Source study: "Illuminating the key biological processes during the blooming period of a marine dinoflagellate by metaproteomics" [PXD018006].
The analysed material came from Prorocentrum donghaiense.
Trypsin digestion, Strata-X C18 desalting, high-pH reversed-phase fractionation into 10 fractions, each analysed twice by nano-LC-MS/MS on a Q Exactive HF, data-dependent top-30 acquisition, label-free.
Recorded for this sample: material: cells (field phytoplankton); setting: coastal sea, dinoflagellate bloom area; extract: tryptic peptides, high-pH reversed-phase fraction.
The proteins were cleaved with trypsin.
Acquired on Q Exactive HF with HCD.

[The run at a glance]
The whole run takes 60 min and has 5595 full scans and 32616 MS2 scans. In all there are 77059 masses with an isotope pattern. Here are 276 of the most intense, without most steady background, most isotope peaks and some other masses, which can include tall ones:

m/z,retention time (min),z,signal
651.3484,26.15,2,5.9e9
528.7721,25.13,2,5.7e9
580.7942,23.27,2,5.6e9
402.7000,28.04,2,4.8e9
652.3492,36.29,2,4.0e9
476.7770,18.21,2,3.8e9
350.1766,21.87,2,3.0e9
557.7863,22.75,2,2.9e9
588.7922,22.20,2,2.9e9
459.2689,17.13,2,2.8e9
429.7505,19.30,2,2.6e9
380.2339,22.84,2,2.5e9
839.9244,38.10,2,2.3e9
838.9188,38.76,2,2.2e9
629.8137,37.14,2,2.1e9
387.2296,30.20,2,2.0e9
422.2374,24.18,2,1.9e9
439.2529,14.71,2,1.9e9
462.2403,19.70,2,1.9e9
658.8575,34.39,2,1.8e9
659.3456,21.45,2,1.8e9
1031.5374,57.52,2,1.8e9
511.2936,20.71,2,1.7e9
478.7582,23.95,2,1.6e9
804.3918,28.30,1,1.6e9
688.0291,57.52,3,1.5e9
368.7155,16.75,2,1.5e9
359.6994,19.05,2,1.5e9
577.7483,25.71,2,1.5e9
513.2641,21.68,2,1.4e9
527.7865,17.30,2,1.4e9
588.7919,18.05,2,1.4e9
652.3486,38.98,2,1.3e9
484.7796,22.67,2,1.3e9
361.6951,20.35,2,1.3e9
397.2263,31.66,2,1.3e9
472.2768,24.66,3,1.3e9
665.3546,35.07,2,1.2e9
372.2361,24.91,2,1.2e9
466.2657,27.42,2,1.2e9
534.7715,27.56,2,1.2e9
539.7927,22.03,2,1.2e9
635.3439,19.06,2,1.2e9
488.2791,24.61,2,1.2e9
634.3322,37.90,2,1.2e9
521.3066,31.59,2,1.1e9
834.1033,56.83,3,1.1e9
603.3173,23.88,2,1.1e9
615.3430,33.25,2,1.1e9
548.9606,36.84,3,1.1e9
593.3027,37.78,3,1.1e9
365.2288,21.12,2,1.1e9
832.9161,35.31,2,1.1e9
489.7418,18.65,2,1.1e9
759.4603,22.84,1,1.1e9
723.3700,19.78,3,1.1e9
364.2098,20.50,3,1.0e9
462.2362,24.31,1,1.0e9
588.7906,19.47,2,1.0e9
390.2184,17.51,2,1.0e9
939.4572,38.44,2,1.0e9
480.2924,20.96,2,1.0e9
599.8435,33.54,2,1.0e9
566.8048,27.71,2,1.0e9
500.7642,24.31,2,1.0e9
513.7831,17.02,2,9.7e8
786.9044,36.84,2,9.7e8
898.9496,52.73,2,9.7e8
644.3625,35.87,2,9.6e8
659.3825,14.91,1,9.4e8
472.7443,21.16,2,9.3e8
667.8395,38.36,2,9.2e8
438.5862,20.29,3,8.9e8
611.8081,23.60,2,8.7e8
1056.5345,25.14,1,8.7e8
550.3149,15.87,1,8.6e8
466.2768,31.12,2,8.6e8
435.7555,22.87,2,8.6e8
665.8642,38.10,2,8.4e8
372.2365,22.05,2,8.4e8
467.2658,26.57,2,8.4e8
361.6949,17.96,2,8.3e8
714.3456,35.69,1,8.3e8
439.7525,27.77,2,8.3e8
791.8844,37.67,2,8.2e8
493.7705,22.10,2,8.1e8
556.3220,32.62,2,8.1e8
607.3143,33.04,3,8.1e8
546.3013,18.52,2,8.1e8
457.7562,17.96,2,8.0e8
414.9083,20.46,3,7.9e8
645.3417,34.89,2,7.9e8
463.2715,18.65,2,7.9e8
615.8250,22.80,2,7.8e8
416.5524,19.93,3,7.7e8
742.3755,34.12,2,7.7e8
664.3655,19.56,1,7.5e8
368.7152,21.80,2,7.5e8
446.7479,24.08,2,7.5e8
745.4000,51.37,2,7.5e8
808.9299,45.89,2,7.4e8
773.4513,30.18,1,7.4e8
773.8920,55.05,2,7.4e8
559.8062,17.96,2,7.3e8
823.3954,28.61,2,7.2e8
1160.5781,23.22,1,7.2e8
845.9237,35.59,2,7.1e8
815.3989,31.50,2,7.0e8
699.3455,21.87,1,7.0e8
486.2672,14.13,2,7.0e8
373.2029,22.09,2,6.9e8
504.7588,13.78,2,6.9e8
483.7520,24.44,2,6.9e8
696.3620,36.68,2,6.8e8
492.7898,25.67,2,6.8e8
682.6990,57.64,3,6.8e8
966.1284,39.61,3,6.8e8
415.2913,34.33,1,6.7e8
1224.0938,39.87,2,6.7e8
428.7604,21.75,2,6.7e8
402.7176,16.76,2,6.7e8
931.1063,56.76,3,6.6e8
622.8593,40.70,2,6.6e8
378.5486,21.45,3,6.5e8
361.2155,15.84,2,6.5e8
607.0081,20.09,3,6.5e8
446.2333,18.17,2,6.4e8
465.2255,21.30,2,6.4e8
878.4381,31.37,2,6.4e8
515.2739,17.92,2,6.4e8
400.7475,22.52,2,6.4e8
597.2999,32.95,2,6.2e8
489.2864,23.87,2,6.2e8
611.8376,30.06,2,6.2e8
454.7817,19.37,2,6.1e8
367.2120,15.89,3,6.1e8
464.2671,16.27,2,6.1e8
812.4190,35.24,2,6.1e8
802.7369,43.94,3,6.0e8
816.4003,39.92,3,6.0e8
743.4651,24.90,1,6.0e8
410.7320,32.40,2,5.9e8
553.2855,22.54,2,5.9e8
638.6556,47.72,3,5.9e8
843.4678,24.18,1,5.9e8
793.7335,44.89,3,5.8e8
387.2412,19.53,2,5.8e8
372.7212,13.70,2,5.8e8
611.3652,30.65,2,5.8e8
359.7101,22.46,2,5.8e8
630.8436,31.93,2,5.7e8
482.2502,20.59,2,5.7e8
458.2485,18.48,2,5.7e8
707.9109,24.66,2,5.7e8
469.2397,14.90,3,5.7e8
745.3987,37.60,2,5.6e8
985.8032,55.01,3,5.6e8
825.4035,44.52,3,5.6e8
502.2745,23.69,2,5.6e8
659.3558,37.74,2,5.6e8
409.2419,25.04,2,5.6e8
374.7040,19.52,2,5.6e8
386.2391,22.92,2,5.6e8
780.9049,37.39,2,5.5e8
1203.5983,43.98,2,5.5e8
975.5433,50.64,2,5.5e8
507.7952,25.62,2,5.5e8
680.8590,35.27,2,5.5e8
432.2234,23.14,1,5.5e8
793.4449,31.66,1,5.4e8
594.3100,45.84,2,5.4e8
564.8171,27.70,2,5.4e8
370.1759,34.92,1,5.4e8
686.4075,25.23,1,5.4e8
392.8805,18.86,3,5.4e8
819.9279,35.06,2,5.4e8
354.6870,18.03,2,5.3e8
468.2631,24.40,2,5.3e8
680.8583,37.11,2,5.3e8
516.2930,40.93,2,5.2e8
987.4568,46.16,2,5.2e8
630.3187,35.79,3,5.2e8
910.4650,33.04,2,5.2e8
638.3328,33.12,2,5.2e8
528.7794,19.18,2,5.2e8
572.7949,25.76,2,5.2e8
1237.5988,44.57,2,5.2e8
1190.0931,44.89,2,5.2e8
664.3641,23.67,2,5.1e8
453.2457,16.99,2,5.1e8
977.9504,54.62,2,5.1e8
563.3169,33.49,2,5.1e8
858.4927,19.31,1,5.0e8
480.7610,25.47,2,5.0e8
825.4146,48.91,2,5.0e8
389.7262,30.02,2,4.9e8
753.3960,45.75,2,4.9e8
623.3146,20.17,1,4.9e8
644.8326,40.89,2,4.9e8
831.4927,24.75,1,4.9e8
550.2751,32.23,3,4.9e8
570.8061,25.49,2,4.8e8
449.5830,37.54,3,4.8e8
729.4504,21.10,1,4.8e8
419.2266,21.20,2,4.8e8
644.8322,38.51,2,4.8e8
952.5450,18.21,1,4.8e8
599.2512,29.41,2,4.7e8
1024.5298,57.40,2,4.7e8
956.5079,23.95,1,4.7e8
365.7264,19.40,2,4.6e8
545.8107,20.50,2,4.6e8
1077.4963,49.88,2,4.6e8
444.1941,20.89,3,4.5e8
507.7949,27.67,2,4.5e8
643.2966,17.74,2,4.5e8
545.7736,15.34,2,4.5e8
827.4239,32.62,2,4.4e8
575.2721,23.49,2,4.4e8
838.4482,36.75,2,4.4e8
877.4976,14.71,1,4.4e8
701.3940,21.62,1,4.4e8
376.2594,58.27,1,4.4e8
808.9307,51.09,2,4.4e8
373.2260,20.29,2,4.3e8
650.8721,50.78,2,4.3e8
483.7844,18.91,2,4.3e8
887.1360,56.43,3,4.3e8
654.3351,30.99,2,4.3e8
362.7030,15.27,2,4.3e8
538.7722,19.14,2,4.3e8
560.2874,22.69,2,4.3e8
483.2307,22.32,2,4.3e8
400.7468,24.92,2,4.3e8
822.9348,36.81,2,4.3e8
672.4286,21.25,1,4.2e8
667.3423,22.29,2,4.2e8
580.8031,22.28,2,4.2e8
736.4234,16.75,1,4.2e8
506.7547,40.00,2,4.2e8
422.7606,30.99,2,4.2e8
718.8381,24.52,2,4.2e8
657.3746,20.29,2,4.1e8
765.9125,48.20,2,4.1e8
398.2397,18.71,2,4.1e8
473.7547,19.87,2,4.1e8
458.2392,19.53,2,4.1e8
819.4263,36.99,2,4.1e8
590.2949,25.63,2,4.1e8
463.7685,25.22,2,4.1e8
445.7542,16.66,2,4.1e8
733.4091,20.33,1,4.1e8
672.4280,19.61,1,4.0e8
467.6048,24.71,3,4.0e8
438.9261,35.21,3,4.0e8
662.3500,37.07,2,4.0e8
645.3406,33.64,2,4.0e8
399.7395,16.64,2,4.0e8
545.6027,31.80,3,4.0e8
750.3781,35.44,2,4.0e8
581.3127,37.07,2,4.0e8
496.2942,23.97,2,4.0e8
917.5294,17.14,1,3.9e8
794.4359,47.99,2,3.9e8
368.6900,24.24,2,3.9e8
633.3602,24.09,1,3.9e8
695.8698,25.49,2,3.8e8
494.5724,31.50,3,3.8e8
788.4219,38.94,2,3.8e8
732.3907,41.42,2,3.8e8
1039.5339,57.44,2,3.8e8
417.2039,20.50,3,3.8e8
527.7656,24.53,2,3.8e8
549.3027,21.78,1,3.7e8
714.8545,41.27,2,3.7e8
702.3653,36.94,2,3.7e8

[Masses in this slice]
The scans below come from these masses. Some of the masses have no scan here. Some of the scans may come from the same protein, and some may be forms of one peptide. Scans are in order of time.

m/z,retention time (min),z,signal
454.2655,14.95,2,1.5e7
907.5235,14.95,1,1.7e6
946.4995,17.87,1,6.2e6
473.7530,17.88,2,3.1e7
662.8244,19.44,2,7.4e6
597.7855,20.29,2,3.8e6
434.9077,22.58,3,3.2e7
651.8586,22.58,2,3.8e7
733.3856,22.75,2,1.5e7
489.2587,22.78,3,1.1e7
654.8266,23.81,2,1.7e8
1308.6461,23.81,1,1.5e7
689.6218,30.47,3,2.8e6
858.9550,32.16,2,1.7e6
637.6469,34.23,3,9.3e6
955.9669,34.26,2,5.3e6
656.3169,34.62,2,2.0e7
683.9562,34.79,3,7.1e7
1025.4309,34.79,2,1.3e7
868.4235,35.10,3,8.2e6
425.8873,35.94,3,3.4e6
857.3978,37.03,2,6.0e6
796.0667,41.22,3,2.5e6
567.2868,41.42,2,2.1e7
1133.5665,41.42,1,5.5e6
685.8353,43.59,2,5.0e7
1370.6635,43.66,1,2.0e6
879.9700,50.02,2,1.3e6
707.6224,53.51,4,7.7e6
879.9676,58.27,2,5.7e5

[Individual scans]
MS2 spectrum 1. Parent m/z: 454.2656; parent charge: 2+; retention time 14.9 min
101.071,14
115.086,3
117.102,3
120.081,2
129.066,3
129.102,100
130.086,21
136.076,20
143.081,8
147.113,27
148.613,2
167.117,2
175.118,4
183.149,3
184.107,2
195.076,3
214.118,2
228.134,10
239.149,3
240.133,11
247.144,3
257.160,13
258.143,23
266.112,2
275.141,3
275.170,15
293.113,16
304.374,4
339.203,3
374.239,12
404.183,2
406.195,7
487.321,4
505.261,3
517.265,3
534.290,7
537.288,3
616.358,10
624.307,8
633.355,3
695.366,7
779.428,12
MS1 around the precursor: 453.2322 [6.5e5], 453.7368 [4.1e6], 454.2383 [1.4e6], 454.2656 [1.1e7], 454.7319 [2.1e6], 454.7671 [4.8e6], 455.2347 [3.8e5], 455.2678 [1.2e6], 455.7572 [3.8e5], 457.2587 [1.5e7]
What each peak is: 147.113 is y_1, 275.170 is y_2, 374.239 is y_3, 487.321 is y_4, 616.358 is y_5, 779.428 is y_6, 534.290 is b_4, 633.355 is b_5, 129.102 is y_1-H2O, 130.086 is y_1-NH3, 257.160 is y_2-H2O, 258.143 is y_2-NH3, 275.141 is b_2-NH3, 404.183 is b_3-NH3, 517.265 is b_4-NH3, 228.134 is VQ internal, 293.113 is YE internal, 406.195 is YEI internal, 505.261 is YEIV internal, 101.071 is imm(Q), 136.076 is imm(Y)
ID: KYEIVQK
P(correct): 99%
Lower-ranked matches: none found

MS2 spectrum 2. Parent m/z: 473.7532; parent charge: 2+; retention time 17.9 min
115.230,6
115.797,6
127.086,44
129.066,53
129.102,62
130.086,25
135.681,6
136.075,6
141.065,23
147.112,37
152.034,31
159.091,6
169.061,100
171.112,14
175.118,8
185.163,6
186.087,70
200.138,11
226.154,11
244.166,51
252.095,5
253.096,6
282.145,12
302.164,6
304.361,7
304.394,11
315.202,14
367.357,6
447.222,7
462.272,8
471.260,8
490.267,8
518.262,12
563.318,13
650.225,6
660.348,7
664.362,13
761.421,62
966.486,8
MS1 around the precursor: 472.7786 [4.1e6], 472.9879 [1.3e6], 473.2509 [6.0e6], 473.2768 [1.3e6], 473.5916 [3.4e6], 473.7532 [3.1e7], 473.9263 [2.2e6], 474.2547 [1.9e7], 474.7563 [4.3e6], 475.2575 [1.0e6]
What each peak is: 147.112 is y_1, 244.166 is y_2, 315.202 is y_3, 462.272 is y_4, 563.318 is y_5, 664.362 is y_6, 761.421 is y_7, 186.087 is b_2, 129.102 is y_1-H2O, 130.086 is y_1-NH3, 226.154 is y_2-H2O, 169.061 is b_2-NH3, 447.222 is PTTF internal, 518.262 is PTTFA internal
ID: GQPTTFAPK
P(correct): 99%
Lower-ranked matches: none found

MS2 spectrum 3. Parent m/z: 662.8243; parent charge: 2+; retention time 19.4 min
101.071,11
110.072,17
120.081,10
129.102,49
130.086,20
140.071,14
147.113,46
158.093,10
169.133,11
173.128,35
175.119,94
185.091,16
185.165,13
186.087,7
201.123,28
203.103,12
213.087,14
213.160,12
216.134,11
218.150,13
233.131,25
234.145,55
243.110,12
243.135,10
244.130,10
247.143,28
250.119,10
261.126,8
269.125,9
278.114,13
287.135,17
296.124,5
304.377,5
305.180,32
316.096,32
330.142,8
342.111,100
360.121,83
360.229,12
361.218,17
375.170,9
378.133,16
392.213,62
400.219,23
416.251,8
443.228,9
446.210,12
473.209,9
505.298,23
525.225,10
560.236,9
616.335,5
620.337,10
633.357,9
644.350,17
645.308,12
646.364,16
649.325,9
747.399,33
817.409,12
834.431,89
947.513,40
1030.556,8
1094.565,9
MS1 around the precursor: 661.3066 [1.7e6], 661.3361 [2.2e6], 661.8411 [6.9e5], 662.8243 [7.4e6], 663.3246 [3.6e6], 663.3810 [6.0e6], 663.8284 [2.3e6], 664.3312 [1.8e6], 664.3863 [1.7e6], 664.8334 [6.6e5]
What each peak is: 147.113 is y_1, 234.145 is y_2, 305.180 is y_3, 392.213 is y_4, 505.298 is y_5, 633.357 is y_6, 747.399 is y_7, 834.431 is y_8, 947.513 is y_9, 378.133 is b_3, 129.102 is y_1-H2O, 130.086 is y_1-NH3, 216.134 is y_2-H2O, 616.335 is y_6-NH3, 817.409 is y_8-NH3, 1030.556 is y_10-CH4SO, 213.087 is b_2-H2O, 360.121 is b_3-H2O, 473.209 is b_4-H2O, 560.236 is b_5-H2O, 203.103 is a_2, 173.128 is LS-CO internal, 201.123 is LS internal, 233.131 is M[+15.9949]L-CO internal, 243.110 is NQ internal, 261.126 is M[+15.9949]L internal, 330.142 is SNQ internal, 400.219 is QLSA internal, 101.071 is imm(Q)
ID: ETM[+15.9949]LSNQLSASK
P(correct): 99%
Lower-ranked matches: none found

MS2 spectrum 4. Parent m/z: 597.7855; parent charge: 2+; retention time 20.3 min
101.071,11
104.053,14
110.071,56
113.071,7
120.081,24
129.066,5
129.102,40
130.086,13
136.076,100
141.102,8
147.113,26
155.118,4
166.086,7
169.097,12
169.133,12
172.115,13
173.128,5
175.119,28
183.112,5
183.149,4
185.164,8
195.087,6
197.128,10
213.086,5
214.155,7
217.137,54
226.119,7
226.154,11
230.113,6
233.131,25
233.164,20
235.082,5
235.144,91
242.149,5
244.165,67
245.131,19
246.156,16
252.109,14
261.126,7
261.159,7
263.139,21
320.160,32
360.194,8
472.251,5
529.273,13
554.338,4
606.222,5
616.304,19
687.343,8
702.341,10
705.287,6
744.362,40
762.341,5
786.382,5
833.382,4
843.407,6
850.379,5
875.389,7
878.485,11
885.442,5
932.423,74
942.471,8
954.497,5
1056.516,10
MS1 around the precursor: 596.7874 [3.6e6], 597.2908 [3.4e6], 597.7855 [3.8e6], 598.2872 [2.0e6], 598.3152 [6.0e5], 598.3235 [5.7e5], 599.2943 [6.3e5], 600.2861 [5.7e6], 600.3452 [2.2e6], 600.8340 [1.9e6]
What each peak is: 175.119 is y_1, 246.156 is y_2, 472.251 is y_4, 529.273 is y_5, 616.304 is y_6, 687.343 is y_7, 744.362 is y_8, 932.423 is y_10, 263.139 is b_2, 320.160 is b_3, 245.131 is b_2-H2O, 235.144 is a_2, 101.071 is GA-CO internal, 129.066 is GA internal, 104.053 is imm(M), 136.076 is imm(Y)
ID: YVGMGASGPEAR
P(correct): 90%
Lower-ranked matches: none found

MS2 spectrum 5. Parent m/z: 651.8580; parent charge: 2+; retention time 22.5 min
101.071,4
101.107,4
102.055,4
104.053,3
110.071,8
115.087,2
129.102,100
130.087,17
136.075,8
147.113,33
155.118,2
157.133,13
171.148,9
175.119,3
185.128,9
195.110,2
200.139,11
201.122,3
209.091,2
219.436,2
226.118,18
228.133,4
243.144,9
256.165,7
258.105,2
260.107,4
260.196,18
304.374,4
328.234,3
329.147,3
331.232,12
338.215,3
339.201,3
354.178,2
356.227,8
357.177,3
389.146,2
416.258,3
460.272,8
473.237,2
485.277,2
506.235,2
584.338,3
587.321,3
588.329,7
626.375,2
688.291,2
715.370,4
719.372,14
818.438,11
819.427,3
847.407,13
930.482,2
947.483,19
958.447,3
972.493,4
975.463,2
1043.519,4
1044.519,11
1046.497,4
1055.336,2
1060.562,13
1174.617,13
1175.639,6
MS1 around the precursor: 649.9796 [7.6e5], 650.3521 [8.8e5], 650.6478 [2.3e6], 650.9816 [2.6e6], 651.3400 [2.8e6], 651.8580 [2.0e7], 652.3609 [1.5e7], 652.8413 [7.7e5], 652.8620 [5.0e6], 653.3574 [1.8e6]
What each peak is: 147.113 is y_1, 260.196 is y_2, 331.232 is y_3, 460.272 is y_4, 588.329 is y_5, 719.372 is y_6, 818.438 is y_7, 947.483 is y_8, 1060.562 is y_9, 1174.617 is y_10, 243.144 is b_2, 356.227 is b_3, 485.277 is b_4, 584.338 is b_5, 715.370 is b_6, 972.493 is b_8, 1043.519 is b_9, 129.102 is y_1-H2O, 130.087 is y_1-NH3, 226.118 is b_2-NH3, 338.215 is b_3-H2O, 339.201 is b_3-NH3, 101.107 is a_1, 328.234 is a_3, 157.133 is AI-CO internal, 185.128 is AI internal, 200.139 is NI-CO internal, 228.133 is NI internal, 258.105 is QE internal, 260.107 is MQ internal, 329.147 is QEA internal, 357.177 is NIE internal, 389.146 is MQE internal, 101.071 is imm(Q), 102.055 is imm(E), 104.053 is imm(M)
ID: KNIEVMQEAIK
P(correct): 99%
Lower-ranked matches: none found

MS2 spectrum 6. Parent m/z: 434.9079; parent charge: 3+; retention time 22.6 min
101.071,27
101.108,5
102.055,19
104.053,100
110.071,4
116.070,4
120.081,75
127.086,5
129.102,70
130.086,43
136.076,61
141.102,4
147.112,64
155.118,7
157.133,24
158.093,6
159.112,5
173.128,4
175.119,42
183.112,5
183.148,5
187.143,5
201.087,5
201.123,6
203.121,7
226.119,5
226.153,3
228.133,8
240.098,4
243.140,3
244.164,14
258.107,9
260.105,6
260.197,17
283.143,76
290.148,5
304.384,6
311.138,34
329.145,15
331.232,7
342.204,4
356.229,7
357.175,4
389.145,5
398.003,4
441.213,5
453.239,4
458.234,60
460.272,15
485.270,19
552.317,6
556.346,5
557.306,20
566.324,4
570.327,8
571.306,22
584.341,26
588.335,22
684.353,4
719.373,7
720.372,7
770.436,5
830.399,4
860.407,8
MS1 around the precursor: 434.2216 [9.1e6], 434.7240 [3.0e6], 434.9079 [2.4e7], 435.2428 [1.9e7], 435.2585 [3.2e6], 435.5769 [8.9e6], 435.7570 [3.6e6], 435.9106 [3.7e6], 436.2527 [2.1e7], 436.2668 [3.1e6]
Same neutral mass as scan 5, at another charge and at about the same time. Recurring here: that scan's b_4, b_5, y_1, y_2, y_3, y_4, y_5 and y_6.
What each peak is: 147.112 is y_1, 260.197 is y_2, 331.232 is y_3, 460.272 is y_4, 588.335 is y_5, 719.373 is y_6, 243.140 is b_2, 356.229 is b_3, 485.270 is b_4, 584.341 is b_5, 129.102 is y_1-H2O, 130.086 is y_1-NH3, 570.327 is y_5-H2O, 571.306 is y_5-NH3, 226.119 is b_2-NH3, 566.324 is b_5-H2O, 101.108 is a_1, 556.346 is a_5, 329.145 is QEA internal, 357.175 is NIE internal, 389.145 is MQE internal, 101.071 is imm(Q), 102.055 is imm(E), 104.053 is imm(M)
ID: KNIEVMQEAIK
P(correct): 99%
Lower-ranked matches: none found

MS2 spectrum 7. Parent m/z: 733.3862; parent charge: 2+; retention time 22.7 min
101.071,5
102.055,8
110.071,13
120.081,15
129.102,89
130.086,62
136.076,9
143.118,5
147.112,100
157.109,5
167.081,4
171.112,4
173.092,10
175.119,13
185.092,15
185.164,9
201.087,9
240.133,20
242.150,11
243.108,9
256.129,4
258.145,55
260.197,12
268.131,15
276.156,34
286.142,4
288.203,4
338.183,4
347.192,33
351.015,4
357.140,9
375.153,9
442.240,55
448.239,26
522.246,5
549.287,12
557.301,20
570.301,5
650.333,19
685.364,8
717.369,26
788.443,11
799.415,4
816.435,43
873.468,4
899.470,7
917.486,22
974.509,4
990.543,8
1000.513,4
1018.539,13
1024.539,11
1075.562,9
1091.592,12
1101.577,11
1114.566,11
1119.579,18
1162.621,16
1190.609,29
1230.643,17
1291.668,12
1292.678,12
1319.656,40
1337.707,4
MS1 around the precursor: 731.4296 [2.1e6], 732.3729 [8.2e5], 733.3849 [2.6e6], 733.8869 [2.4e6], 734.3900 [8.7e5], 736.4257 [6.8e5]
What each peak is: 147.112 is y_1, 276.156 is y_2, 347.192 is y_3, 448.239 is y_4, 549.287 is y_5, 650.333 is y_6, 1024.539 is y_9, 442.240 is b_4, 570.301 is b_5, 717.369 is b_6, 816.435 is b_7, 917.486 is b_8, 1018.539 is b_9, 1119.579 is b_10, 1190.609 is b_11, 1319.656 is b_12, 129.102 is y_1-H2O, 130.086 is y_1-NH3, 258.145 is y_2-H2O, 799.415 is b_7-NH3, 899.470 is b_8-H2O, 1000.513 is b_9-H2O, 1101.577 is b_10-H2O, 788.443 is a_7, 1162.621 is a_11, 1291.668 is a_12, 143.118 is LG-CO internal, 171.112 is LG internal, 173.092 is TA internal, 201.087 is AE internal, 286.142 is LGD internal, 101.071 is imm(Q), 102.055 is imm(E), 120.081 is imm(F), 1292.678 is a_12 M+1
ID: RLGDQFVTTTAEK
P(correct): 99%
Lower-ranked matches: none found

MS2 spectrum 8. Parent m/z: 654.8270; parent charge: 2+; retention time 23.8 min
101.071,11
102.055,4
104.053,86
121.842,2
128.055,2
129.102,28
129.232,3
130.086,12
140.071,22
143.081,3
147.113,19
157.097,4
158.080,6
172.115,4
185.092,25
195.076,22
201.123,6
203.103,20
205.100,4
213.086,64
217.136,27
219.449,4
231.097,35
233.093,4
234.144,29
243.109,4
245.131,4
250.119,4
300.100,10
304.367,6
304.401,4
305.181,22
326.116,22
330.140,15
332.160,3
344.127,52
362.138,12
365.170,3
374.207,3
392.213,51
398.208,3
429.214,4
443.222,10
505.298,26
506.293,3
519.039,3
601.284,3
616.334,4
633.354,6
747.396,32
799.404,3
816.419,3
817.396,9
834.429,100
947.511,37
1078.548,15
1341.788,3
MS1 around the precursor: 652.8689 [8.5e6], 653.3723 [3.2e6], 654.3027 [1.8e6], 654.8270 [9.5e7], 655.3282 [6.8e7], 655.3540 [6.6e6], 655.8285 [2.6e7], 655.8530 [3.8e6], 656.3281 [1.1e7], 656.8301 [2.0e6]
Compared with scan 3, this peptide measures about 15.99 Da lighter. Recurring here: that scan's y_2, y_3, y_4, y_5, y_6, y_7, y_8 and y_9. Moved by the same mass: scan 3's b_3 to 362.138.
What each peak is: 147.113 is y_1, 234.144 is y_2, 305.181 is y_3, 392.213 is y_4, 505.298 is y_5, 633.354 is y_6, 747.396 is y_7, 374.207 is y_7++, 834.429 is y_8, 947.511 is y_9, 1078.548 is y_10, 231.097 is b_2, 362.138 is b_3, 129.102 is y_1-H2O, 130.086 is y_1-NH3, 616.334 is y_6-NH3, 816.419 is y_8-H2O, 817.396 is y_8-NH3, 213.086 is b_2-H2O, 344.127 is b_3-H2O, 102.055 is a_1, 203.103 is a_2, 201.123 is LS internal, 205.100 is TM-CO internal, 217.136 is ML-CO internal, 233.093 is TM internal, 243.109 is NQ internal, 245.131 is ML internal, 330.140 is SNQ internal, 443.222 is LSNQ internal, 101.071 is imm(Q), 104.053 is imm(M)
ID: ETMLSNQLSASK
P(correct): 99%
Lower-ranked matches: none found

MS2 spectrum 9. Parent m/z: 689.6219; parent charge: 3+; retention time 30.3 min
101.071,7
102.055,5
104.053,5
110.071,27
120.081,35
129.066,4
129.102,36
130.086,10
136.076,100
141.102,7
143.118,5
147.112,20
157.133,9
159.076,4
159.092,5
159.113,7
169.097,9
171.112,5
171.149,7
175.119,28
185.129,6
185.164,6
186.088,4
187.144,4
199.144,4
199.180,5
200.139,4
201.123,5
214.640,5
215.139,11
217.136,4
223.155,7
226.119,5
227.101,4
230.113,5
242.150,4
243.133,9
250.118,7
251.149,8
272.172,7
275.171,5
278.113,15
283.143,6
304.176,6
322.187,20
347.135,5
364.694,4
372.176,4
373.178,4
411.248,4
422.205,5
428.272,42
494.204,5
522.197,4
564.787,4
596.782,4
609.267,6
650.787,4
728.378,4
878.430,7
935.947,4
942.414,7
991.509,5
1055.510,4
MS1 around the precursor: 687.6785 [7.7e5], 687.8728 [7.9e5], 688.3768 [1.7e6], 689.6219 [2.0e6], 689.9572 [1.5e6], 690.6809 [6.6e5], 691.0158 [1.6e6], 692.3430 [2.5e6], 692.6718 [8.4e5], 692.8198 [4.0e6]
What each peak is: 175.119 is y_1, 428.272 is y_3, 214.640 is y_3++, 728.378 is y_6, 364.694 is y_6++, 422.205 is y_7++, 609.267 is y_11++, 278.113 is b_3, 411.248 is y_3-NH3, 522.197 is b_5-NH3, 250.118 is a_3, 186.088 is AN internal, 104.053 is imm(M), 120.081 is imm(F), 136.076 is imm(Y)
ID: GGYFNYM[+15.9949]GMADDANDPRR selected as M+1
P(correct): 80%
Lower-ranked matches: none found

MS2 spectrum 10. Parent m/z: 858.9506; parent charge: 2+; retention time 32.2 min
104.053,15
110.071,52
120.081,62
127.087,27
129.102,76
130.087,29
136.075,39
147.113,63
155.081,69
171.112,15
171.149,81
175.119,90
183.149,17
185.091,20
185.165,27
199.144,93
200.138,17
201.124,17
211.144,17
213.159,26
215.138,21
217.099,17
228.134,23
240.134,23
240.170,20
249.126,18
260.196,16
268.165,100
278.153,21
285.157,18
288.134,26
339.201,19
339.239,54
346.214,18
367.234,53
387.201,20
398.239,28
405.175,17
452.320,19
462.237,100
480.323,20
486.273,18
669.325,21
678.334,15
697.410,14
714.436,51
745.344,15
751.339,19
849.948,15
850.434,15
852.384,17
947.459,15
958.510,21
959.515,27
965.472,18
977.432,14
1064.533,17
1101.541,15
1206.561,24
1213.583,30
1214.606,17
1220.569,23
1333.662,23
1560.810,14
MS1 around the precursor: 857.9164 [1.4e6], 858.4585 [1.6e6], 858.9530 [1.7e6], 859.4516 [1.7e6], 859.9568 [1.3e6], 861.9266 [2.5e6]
What each peak is: 147.113 is y_1, 462.237 is y_4, 1206.561 is y_11, 171.112 is b_2, 398.239 is b_4, 129.102 is y_1-H2O, 130.087 is y_1-NH3, 850.434 is prec-NH3++, 104.053 is imm(M)
ID: LGLNITKDDGEVPAM[+15.9949]K
P(correct): 60%
Lower-ranked matches: none found

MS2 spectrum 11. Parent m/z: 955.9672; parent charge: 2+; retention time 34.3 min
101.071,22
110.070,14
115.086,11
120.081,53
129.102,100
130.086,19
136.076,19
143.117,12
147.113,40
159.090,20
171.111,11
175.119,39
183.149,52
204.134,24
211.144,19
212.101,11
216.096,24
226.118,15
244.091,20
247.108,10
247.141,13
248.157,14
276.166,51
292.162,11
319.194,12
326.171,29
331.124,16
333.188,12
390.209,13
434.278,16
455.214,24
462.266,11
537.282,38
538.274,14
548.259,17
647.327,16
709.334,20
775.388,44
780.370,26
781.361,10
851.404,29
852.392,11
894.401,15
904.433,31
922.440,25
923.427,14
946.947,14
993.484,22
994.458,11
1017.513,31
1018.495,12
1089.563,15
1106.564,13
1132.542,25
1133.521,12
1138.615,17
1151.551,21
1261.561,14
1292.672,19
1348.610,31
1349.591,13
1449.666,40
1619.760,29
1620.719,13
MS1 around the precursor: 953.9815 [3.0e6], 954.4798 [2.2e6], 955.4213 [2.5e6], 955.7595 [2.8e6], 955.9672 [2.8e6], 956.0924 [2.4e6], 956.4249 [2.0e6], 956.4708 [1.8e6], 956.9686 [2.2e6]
What each peak is: 175.119 is y_1, 548.259 is y_4, 647.327 is y_5, 775.388 is y_7, 904.433 is y_8, 1017.513 is y_9, 1132.542 is y_10, 1261.561 is y_11, 1348.610 is y_12, 1449.666 is y_13, 1619.760 is y_15, 292.162 is b_2, 462.266 is b_4, 434.278 is a_4, 946.947 is prec-H2O++, 101.071 is imm(Q), 136.076 is imm(Y)
ID: KYGLTSEDIEGAVMQNR
P(correct): 99%
Lower-ranked matches: none found

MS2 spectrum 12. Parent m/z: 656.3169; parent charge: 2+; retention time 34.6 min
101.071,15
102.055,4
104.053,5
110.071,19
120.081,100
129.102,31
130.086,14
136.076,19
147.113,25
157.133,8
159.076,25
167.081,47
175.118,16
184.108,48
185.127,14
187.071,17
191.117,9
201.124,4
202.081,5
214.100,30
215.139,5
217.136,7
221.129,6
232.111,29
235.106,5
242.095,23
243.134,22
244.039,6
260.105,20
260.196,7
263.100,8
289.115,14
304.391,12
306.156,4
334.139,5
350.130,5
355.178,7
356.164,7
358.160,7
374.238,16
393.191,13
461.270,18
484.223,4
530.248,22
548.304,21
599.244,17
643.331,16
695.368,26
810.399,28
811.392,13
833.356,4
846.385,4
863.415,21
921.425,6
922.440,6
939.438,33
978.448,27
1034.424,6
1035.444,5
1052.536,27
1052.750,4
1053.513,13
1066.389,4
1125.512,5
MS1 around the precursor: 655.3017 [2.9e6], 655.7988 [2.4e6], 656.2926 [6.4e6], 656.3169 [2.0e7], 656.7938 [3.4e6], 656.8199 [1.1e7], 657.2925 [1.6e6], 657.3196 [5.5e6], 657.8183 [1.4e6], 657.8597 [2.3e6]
What each peak is: 147.113 is y_1, 260.196 is y_2, 374.238 is y_3, 461.270 is y_4, 548.304 is y_5, 695.368 is y_6, 810.399 is y_7, 939.438 is y_8, 1052.536 is y_9, 260.105 is b_2, 129.102 is y_1-H2O, 130.086 is y_1-NH3, 921.425 is y_8-H2O, 242.095 is b_2-H2O, 355.178 is b_3-H2O, 356.164 is b_3-NH3, 484.223 is b_4-H2O, 599.244 is b_5-H2O, 833.356 is b_7-H2O, 1034.424 is b_9-H2O, 101.071 is a_1, 232.111 is a_2, 202.081 is SN internal, 215.139 is LE-CO internal, 235.106 is FS internal, 243.134 is LE internal, 263.100 is DF internal, 289.115 is SSN internal, 350.130 is DFS internal, 358.160 is LED internal, 102.055 is imm(E), 104.053 is imm(M), 120.081 is imm(F)
ID: QMLEDFSSNLK
P(correct): 99%
Lower-ranked matches: none found

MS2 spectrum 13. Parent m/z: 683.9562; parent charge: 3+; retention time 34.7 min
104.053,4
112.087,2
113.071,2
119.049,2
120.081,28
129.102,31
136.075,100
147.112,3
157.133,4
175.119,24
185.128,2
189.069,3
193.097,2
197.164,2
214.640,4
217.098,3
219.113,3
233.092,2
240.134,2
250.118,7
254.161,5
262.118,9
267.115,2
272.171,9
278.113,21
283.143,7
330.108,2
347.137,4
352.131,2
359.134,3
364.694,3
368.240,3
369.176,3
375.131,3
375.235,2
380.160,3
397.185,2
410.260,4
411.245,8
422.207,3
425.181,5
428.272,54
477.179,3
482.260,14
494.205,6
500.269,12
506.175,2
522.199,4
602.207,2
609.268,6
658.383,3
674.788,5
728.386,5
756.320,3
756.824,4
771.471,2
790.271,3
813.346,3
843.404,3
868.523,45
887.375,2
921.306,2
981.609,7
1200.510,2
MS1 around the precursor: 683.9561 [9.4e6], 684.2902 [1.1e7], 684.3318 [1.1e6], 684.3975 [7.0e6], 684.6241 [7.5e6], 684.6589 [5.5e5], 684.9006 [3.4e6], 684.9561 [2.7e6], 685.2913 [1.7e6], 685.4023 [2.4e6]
What each peak is: 175.119 is y_1, 428.272 is y_3, 214.640 is y_3++, 364.694 is y_6++, 843.404 is y_7, 422.207 is y_7++, 609.268 is y_11++, 674.788 is y_12++, 756.320 is y_13++, 813.346 is y_14++, 278.113 is b_3, 425.181 is b_4, 410.260 is y_3-H2O, 411.245 is y_3-NH3, 1200.510 is y_11-NH3, 522.199 is b_5-NH3, 250.118 is a_3, 397.185 is a_4, 189.069 is MG internal, 254.161 is PR internal, 262.118 is FN internal, 352.131 is YMG internal, 375.131 is GMAD internal, 104.053 is imm(M), 112.087 is imm(R-NH3), 120.081 is imm(F), 136.075 is imm(Y), 756.824 is y_13++ M+1
ID: GGYFNYMGMADDANDPRR
P(correct): 99%
Lower-ranked matches: none found
Apparently also in the isolation window: EEKLPIAVEALR [z=2] - 500.269 is b_4, 658.383 is y_6, 771.471 is y_7, 868.523 is y_8, 981.609 is y_9

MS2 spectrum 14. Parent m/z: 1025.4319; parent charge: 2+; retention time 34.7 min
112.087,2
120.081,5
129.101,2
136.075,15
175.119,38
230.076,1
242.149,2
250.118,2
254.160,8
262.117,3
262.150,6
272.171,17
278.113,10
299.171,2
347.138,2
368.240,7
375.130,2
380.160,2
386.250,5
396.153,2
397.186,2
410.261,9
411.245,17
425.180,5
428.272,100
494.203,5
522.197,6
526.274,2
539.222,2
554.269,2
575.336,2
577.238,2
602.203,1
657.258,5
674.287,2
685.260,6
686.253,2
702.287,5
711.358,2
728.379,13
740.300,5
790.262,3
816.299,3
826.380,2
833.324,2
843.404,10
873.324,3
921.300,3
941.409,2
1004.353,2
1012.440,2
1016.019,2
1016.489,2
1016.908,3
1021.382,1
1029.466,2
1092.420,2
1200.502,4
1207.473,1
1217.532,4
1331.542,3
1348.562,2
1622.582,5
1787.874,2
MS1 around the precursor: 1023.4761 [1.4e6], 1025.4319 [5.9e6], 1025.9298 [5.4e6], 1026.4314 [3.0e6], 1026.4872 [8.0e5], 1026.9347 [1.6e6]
The same neutral mass as scan 13, at another charge and at about the same time. The peaks in common include scan 13's b_3, b_4, y_1, y_3 and y_7.
What each peak is: 175.119 is y_1, 428.272 is y_3, 728.379 is y_6, 843.404 is y_7, 1029.466 is y_9, 1217.532 is y_11, 1348.562 is y_12, 278.113 is b_3, 425.180 is b_4, 539.222 is b_5, 702.287 is b_6, 833.324 is b_7, 1021.382 is b_9, 1092.420 is b_10, 1622.582 is b_15, 410.261 is y_3-H2O, 411.245 is y_3-NH3, 526.274 is y_4-NH3, 711.358 is y_6-NH3, 826.380 is y_7-NH3, 941.409 is y_8-NH3, 1012.440 is y_9-NH3, 1200.502 is y_11-NH3, 1331.542 is y_12-NH3, 522.197 is b_5-NH3, 685.260 is b_6-NH3, 816.299 is b_7-NH3, 873.324 is b_8-NH3, 1004.353 is b_9-NH3, 250.118 is a_3, 397.186 is a_4, 674.287 is a_6, 1016.908 is prec-NH3++, 230.076 is ND internal, 254.160 is PR internal, 262.117 is FN internal, 375.130 is GMAD internal, 112.087 is imm(R-NH3), 120.081 is imm(F), 136.075 is imm(Y)
ID: GGYFNYMGMADDANDPRR
P(correct): 99%
Lower-ranked matches: none found

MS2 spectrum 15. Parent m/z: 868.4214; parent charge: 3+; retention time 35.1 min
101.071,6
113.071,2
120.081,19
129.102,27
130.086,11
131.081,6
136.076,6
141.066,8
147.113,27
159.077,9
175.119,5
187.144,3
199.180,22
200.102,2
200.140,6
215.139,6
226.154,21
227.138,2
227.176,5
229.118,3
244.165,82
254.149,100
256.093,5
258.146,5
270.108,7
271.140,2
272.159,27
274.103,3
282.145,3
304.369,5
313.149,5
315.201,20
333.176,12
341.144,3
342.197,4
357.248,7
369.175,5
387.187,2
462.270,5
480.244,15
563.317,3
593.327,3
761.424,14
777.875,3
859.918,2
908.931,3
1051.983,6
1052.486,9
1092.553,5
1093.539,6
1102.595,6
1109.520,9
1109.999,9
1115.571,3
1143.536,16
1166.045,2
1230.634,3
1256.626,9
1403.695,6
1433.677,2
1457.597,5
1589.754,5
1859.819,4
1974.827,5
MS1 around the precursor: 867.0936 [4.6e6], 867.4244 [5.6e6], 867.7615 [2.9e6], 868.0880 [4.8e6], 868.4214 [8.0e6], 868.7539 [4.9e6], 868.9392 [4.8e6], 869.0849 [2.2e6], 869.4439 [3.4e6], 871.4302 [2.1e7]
What each peak is: 147.113 is y_1, 244.165 is y_2, 315.201 is y_3, 462.270 is y_4, 563.317 is y_5, 761.424 is y_7, 1102.595 is y_10, 777.875 is y_14++, 908.931 is y_16++, 1051.983 is y_19++, 1166.045 is y_21++, 159.077 is b_2, 272.159 is b_3, 129.102 is y_1-H2O, 130.086 is y_1-NH3, 226.154 is y_2-H2O, 227.138 is y_2-NH3, 141.066 is b_2-H2O, 254.149 is b_3-H2O, 131.081 is a_2, 187.144 is TL-CO internal, 199.180 is LI-CO internal, 215.139 is TL internal, 227.176 is LI internal, 229.118 is ID internal, 256.093 is DGT-H2O internal, 274.103 is DGT internal, 387.187 is IDGT internal, 101.071 is imm(Q), 120.081 is imm(F), 136.076 is imm(Y), 1052.486 is y_19++ M+1
ID: GTLIDGTQFDSSYDRGQPTTFAPK selected as M+1
P(correct): 99%
Lower-ranked matches: none found

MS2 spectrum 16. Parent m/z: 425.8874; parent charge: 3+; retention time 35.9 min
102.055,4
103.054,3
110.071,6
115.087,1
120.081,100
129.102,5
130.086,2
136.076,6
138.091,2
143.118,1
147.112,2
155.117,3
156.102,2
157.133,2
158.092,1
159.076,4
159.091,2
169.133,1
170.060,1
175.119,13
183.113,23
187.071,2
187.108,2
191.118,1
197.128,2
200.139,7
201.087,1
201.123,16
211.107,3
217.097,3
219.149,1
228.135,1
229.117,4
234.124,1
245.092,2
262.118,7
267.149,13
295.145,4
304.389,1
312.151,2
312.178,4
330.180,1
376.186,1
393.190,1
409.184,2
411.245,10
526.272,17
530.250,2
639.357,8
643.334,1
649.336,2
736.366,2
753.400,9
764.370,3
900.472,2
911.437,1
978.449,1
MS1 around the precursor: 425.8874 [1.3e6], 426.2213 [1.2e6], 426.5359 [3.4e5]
What each peak is: 175.119 is y_1, 312.178 is y_2, 411.245 is y_3, 526.272 is y_4, 639.357 is y_5, 753.400 is y_6, 900.472 is y_7, 229.117 is b_2, 376.186 is b_3, 158.092 is y_1-NH3, 736.366 is y_6-NH3, 211.107 is b_2-H2O, 102.055 is a_1, 201.123 is a_2, 200.139 is NI-CO internal, 228.135 is NI internal, 234.124 is FN-CO internal, 262.118 is FN internal, 267.149 is FF-CO internal, 295.145 is FF internal, 409.184 is FFN internal, 110.071 is imm(H), 120.081 is imm(F)
ID: EVFFNIDVHR
P(correct): 99%
Lower-ranked matches: none found

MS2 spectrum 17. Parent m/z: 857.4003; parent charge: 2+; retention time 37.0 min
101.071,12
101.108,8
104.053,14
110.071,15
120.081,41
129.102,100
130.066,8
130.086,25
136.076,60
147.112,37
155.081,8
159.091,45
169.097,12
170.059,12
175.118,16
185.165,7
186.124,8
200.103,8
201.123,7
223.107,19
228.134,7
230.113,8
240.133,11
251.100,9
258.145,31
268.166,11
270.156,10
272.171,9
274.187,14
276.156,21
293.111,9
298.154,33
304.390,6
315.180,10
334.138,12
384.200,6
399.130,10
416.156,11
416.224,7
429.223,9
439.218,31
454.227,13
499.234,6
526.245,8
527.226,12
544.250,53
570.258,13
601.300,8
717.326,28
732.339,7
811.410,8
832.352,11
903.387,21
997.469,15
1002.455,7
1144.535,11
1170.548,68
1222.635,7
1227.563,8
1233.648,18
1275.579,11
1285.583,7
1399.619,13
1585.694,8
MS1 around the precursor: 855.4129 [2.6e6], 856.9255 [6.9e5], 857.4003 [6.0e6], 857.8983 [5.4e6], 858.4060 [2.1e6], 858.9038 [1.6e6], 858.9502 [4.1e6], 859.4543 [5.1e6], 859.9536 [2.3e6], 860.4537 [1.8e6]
What each peak is: 147.112 is y_1, 276.156 is y_2, 439.218 is y_3, 570.258 is y_4, 717.326 is y_5, 832.352 is y_6, 903.387 is y_7, 1002.455 is y_8, 1170.548 is y_10, 1285.583 is y_11, 1399.619 is y_12, 1585.694 is y_13, 315.180 is b_2, 429.223 is b_3, 544.250 is b_4, 811.410 is b_7, 997.469 is b_9, 499.234 is b_9++, 1144.535 is b_10, 1275.579 is b_11, 129.102 is y_1-H2O, 130.086 is y_1-NH3, 258.145 is y_2-H2O, 298.154 is b_2-NH3, 526.245 is b_4-H2O, 527.226 is b_4-NH3, 101.108 is a_1, 169.097 is PA internal, 268.166 is PAV internal, 293.111 is YE internal, 334.138 is ADF internal, 416.156 is WND internal, 454.227 is PAVAD internal, 601.300 is PAVADF internal, 104.053 is imm(M), 120.081 is imm(F), 136.076 is imm(Y), 159.091 is imm(W)
ID: KWNDPAVADFMYEK
P(correct): 99%
Lower-ranked matches: none found

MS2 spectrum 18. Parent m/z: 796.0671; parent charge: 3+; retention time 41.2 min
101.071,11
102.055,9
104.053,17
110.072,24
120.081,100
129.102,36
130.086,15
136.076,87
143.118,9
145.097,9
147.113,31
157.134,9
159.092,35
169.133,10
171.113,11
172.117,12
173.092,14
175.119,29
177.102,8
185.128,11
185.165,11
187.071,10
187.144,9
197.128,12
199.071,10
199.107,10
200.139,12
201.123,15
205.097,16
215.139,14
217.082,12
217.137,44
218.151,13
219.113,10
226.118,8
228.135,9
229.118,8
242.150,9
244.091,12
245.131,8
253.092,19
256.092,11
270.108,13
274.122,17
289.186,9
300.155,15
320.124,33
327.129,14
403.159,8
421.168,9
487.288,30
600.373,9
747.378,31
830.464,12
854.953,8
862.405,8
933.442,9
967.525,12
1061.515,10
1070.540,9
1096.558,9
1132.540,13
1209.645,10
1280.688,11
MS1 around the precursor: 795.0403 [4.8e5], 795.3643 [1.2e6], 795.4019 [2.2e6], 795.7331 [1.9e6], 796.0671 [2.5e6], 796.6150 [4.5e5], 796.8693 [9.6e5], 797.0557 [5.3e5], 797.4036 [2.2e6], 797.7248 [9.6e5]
What each peak is: 147.113 is y_1, 218.151 is y_2, 289.186 is y_3, 145.097 is y_3++, 487.288 is y_5, 600.373 is y_6, 830.464 is y_8, 967.525 is y_9, 1096.558 is y_10, 1209.645 is y_11, 1280.688 is y_12, 205.097 is b_2, 320.124 is b_3, 421.168 is b_4, 129.102 is y_1-H2O, 130.086 is y_1-NH3, 200.139 is y_2-H2O, 201.123 is y_2-NH3, 403.159 is b_4-H2O, 177.102 is a_2, 242.150 is GAL internal, 244.091 is DGA internal, 102.055 is imm(E), 110.072 is imm(H), 120.081 is imm(F)
ID: FGDTAANDGALAALEHTQ[+0.9840]LPTAAK selected as M+2
P(correct): 90%
Lower-ranked matches: none found

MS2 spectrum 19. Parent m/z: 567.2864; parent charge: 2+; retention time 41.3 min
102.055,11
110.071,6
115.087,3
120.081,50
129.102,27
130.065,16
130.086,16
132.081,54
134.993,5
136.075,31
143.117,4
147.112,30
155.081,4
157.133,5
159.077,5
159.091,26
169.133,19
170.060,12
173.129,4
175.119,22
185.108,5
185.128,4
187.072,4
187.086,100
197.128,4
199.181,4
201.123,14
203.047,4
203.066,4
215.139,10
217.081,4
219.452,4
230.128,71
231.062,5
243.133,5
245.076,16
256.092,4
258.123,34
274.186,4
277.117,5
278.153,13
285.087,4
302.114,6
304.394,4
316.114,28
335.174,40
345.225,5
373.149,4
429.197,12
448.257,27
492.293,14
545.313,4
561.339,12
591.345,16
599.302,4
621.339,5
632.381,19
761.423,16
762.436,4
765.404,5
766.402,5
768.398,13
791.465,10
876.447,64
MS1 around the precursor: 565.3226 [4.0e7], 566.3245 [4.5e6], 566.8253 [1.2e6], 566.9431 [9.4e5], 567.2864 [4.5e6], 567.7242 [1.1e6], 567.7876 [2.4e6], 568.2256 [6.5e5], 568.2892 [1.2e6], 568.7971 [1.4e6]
What each peak is: 147.112 is y_1, 278.153 is y_2, 335.174 is y_3, 448.257 is y_4, 561.339 is y_5, 632.381 is y_6, 761.423 is y_7, 876.447 is y_8, 258.123 is b_2, 373.149 is b_3, 129.102 is y_1-H2O, 130.086 is y_1-NH3, 230.128 is a_2, 316.114 is DEA internal, 429.197 is DEAL internal, 102.055 is imm(E), 159.091 is imm(W)
ID: AWDEALLGMK
P(correct): 99%
Lower-ranked matches: none found

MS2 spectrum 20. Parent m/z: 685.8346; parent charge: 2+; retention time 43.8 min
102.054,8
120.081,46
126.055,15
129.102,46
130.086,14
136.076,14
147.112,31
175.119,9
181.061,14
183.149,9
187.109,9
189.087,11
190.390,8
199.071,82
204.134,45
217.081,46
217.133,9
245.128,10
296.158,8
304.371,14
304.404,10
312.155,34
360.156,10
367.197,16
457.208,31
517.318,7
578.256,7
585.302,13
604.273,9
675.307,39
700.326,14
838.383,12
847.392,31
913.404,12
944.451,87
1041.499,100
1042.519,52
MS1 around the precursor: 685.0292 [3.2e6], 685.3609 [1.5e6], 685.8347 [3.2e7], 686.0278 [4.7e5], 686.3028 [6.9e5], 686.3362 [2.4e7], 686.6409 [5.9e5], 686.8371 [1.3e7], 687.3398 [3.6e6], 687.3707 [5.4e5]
What each peak is: 147.112 is y_1, 204.134 is y_2, 367.197 is y_3, 585.302 is y_5, 700.326 is y_6, 847.392 is y_7, 944.451 is y_8, 1041.499 is y_9, 217.081 is b_2, 129.102 is y_1-H2O, 130.086 is y_1-NH3, 187.109 is y_2-NH3, 199.071 is b_2-H2O, 312.155 is b_3-H2O, 102.054 is a_1, 189.087 is a_2, 217.133 is PF-CO internal, 245.128 is PF internal, 360.156 is PFD internal, 457.208 is PPFD internal, 578.256 is PFDFA internal, 604.273 is PPFDF internal, 675.307 is PPFDFA internal, 120.081 is imm(F), 136.076 is imm(Y)
ID: ESLPPFDFAYGK
P(correct): 99%
Lower-ranked matches: none found

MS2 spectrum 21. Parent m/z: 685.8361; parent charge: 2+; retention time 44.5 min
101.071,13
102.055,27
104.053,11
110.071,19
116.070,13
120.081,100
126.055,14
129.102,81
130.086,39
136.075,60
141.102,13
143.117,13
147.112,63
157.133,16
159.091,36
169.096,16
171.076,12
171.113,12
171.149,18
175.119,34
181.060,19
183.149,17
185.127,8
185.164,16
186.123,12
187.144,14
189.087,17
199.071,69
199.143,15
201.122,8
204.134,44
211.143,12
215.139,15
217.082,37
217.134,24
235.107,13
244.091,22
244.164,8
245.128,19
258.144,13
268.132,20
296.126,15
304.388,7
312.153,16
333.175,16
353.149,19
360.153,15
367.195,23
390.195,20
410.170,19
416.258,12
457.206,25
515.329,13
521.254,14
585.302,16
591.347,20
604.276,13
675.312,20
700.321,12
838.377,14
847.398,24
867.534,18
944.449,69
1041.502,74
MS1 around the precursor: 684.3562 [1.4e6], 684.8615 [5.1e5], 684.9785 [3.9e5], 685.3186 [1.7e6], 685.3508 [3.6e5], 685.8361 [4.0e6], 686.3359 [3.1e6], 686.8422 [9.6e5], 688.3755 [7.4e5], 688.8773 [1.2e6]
Same precursor as scan 20. Shared peaks include scan 20's b_2, y_1, y_2, y_3, y_5, y_7, y_8 and y_9.
What each peak is: 147.112 is y_1, 204.134 is y_2, 367.195 is y_3, 585.302 is y_5, 847.398 is y_7, 944.449 is y_8, 1041.502 is y_9, 521.254 is y_9++, 217.082 is b_2, 129.102 is y_1-H2O, 130.086 is y_1-NH3, 186.123 is y_2-H2O, 199.071 is b_2-H2O, 312.153 is b_3-H2O, 102.055 is a_1, 189.087 is a_2, 183.149 is LP-CO internal, 201.122 is SL internal, 211.143 is LP internal, 217.134 is PF-CO internal, 235.107 is AY internal, 245.128 is PF internal, 360.153 is PFD internal, 410.170 is FDF internal, 457.206 is PPFD internal, 604.276 is PPFDF internal, 675.312 is PPFDFA internal, 120.081 is imm(F), 136.075 is imm(Y)
ID: ESLPPFDFAYGK
P(correct): 99%
Lower-ranked matches: none found

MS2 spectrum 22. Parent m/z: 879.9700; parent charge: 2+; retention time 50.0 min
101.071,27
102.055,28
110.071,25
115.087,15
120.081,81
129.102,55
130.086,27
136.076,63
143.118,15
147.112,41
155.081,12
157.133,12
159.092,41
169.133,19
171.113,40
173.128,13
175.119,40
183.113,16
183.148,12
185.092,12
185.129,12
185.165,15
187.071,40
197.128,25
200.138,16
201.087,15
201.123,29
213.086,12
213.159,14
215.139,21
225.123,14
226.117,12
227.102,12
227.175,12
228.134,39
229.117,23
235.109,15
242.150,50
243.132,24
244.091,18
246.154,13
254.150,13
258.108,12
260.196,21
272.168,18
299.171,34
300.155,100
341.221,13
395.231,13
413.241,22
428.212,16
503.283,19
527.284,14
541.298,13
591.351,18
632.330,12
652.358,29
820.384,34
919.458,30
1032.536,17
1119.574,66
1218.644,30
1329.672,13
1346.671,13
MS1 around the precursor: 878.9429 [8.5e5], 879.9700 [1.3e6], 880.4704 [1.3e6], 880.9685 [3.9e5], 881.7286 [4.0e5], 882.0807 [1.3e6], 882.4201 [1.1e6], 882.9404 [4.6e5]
What each peak is: 147.112 is y_1, 260.196 is y_2, 503.283 is y_4, 632.330 is y_5, 820.384 is y_7, 919.458 is y_8, 1032.536 is y_9, 1119.574 is y_10, 1218.644 is y_11, 171.113 is b_2, 300.155 is b_3, 413.241 is b_4, 541.298 is b_5, 129.102 is y_1-H2O, 130.086 is y_1-NH3, 1329.672 is y_12-NH3, 395.231 is b_4-H2O, 143.118 is a_2, 341.221 is LQV internal, 428.212 is GELQ internal, 101.071 is imm(Q), 102.055 is imm(E)
ID: IGELQVSIVGMEQDLK
P(correct): 99%
Lower-ranked matches: none found

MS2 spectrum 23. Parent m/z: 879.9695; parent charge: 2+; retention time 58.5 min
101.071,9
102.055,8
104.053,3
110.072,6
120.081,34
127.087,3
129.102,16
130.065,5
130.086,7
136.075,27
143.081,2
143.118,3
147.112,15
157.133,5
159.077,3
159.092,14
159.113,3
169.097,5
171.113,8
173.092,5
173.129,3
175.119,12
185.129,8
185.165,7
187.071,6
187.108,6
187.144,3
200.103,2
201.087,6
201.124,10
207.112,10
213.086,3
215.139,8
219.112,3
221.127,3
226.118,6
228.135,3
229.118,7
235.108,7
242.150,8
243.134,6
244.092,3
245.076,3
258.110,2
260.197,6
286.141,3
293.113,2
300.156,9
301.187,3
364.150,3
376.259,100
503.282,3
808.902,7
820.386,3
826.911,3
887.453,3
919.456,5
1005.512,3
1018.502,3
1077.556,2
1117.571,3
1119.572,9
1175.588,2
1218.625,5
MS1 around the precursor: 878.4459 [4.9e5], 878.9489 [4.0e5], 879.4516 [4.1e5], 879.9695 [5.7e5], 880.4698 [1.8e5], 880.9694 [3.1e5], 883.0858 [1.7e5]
The same precursor as scan 22, but 8 min later. The peaks in common include that scan's b_2, b_3, y_1, y_2, y_4, y_7, y_8 and y_10.
What each peak is: 147.112 is y_1, 260.197 is y_2, 503.282 is y_4, 820.386 is y_7, 919.456 is y_8, 1119.572 is y_10, 171.113 is b_2, 300.156 is b_3, 129.102 is y_1-H2O, 130.086 is y_1-NH3, 143.118 is a_2, 101.071 is imm(Q), 102.055 is imm(E), 104.053 is imm(M)
ID: IGELQVSIVGMEQDLK
P(correct): 99%
Lower-ranked matches: none found

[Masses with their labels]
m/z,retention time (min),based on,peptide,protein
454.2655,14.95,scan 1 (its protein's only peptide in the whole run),KYEIVQK,Mitogen-activated protein kinase (A0ABN9VAV1) (rests on one peptide)
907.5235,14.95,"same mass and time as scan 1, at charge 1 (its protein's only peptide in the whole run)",KYEIVQK,Mitogen-activated protein kinase (A0ABN9VAV1) (rests on one peptide)
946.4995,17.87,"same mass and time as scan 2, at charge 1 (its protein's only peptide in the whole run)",GQPTTFAPK,peptidylprolyl isomerase (A0ABN9QC36) (rests on one peptide)
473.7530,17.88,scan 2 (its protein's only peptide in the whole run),GQPTTFAPK,peptidylprolyl isomerase (A0ABN9QC36) (rests on one peptide)
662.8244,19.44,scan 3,ETM[+15.9949]LSNQLSASK,Uncharacterized protein (A0ABN9SJ92)
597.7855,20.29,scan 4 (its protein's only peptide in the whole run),YVGMGASGPEAR,Cellulase (A0ABN9W9W7) (rests on one peptide)
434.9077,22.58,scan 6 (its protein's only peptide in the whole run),KNIEVMQEAIK,Nop domain-containing protein (A0ABN9R758) (rests on one peptide)
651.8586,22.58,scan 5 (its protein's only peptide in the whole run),KNIEVMQEAIK,Nop domain-containing protein (A0ABN9R758) (rests on one peptide)
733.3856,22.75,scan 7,RLGDQFVTTTAEK,Uncharacterized protein (A0ABN9SJ92)
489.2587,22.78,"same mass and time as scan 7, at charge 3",RLGDQFVTTTAEK,Uncharacterized protein (A0ABN9SJ92)
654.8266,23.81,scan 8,ETMLSNQLSASK,Uncharacterized protein (A0ABN9SJ92)
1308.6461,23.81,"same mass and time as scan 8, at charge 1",ETMLSNQLSASK,Uncharacterized protein (A0ABN9SJ92)
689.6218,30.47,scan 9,GGYFNYM[+15.9949]GMADDANDPRR selected as M+1 (uncertain),"Uncharacterized protein (A0ABN9VJQ2), if the peptide is right"
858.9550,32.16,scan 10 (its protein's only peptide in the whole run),LGLNITKDDGEVPAM[+15.9949]K (uncertain),"Intraflagellar transport protein 52 homolog (A0ABN9R2Y6), if the peptide is right (rests on one peptide)"
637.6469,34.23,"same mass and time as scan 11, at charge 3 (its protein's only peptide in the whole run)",KYGLTSEDIEGAVMQNR,Protein C10 (A0ABN9V1U3) (rests on one peptide)
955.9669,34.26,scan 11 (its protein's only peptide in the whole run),KYGLTSEDIEGAVMQNR,Protein C10 (A0ABN9V1U3) (rests on one peptide)
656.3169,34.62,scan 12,QMLEDFSSNLK,Uncharacterized protein (A0ABN9VG44)
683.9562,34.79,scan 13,GGYFNYMGMADDANDPRR,Uncharacterized protein (A0ABN9VJQ2)
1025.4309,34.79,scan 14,GGYFNYMGMADDANDPRR,Uncharacterized protein (A0ABN9VJQ2)
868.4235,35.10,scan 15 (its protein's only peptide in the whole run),GTLIDGTQFDSSYDRGQPTTFAPK selected as M+1,peptidylprolyl isomerase (A0ABN9QC36) (rests on one peptide)
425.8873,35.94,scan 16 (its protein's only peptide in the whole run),EVFFNIDVHR,Palmitoyltransferase (A0ABN9R0E9) (rests on one peptide)
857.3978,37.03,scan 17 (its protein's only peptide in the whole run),KWNDPAVADFMYEK,Uncharacterized protein (A0ABN9XYV4) (rests on one peptide)
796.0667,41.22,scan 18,FGDTAANDGALAALEHTQ[+0.9840]LPTAAK selected as M+2,Mitochondrial carrier protein (A0ABN9Y2V0)
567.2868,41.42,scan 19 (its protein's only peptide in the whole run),AWDEALLGMK,peptidylprolyl isomerase (A0ABN9WFJ5) (rests on one peptide)
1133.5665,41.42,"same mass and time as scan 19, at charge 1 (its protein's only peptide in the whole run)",AWDEALLGMK,peptidylprolyl isomerase (A0ABN9WFJ5) (rests on one peptide)
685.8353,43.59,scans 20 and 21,ESLPPFDFAYGK,Mitochondrial carrier protein (A0ABN9Y2V0)
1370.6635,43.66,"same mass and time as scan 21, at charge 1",ESLPPFDFAYGK,Mitochondrial carrier protein (A0ABN9Y2V0)
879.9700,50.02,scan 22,IGELQVSIVGMEQDLK,Uncharacterized protein (A0ABN9VG44)
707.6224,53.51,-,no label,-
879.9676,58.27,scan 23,IGELQVSIVGMEQDLK,Uncharacterized protein (A0ABN9VG44)

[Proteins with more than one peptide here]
- Scans 2 and 15: 2 peptides of peptidylprolyl isomerase (PCOR1329_LOCUS9014, A0ABN9QC36, Prorocentrum cordatum). These scans cover residues 69-92 of its 155 residues.
- Scans 3, 7 and 8: 2 peptides of Uncharacterized protein (PCOR1329_LOCUS30016, A0ABN9SJ92, Prorocentrum cordatum). These scans cover residues 16-28 and 49-60 of its 95 residues.
- Scans 12, 22 and 23: 2 peptides of Uncharacterized protein (PCOR1329_LOCUS56986, A0ABN9VG44, Prorocentrum cordatum). These scans cover residues 211-221 and 259-274 of its 526 residues.
- Scans 18, 20 and 21: 2 peptides of Mitochondrial carrier protein (PCOR1329_LOCUS81173, A0ABN9Y2V0, Prorocentrum cordatum). These scans cover residues 90-113 and 187-198 of its 284 residues.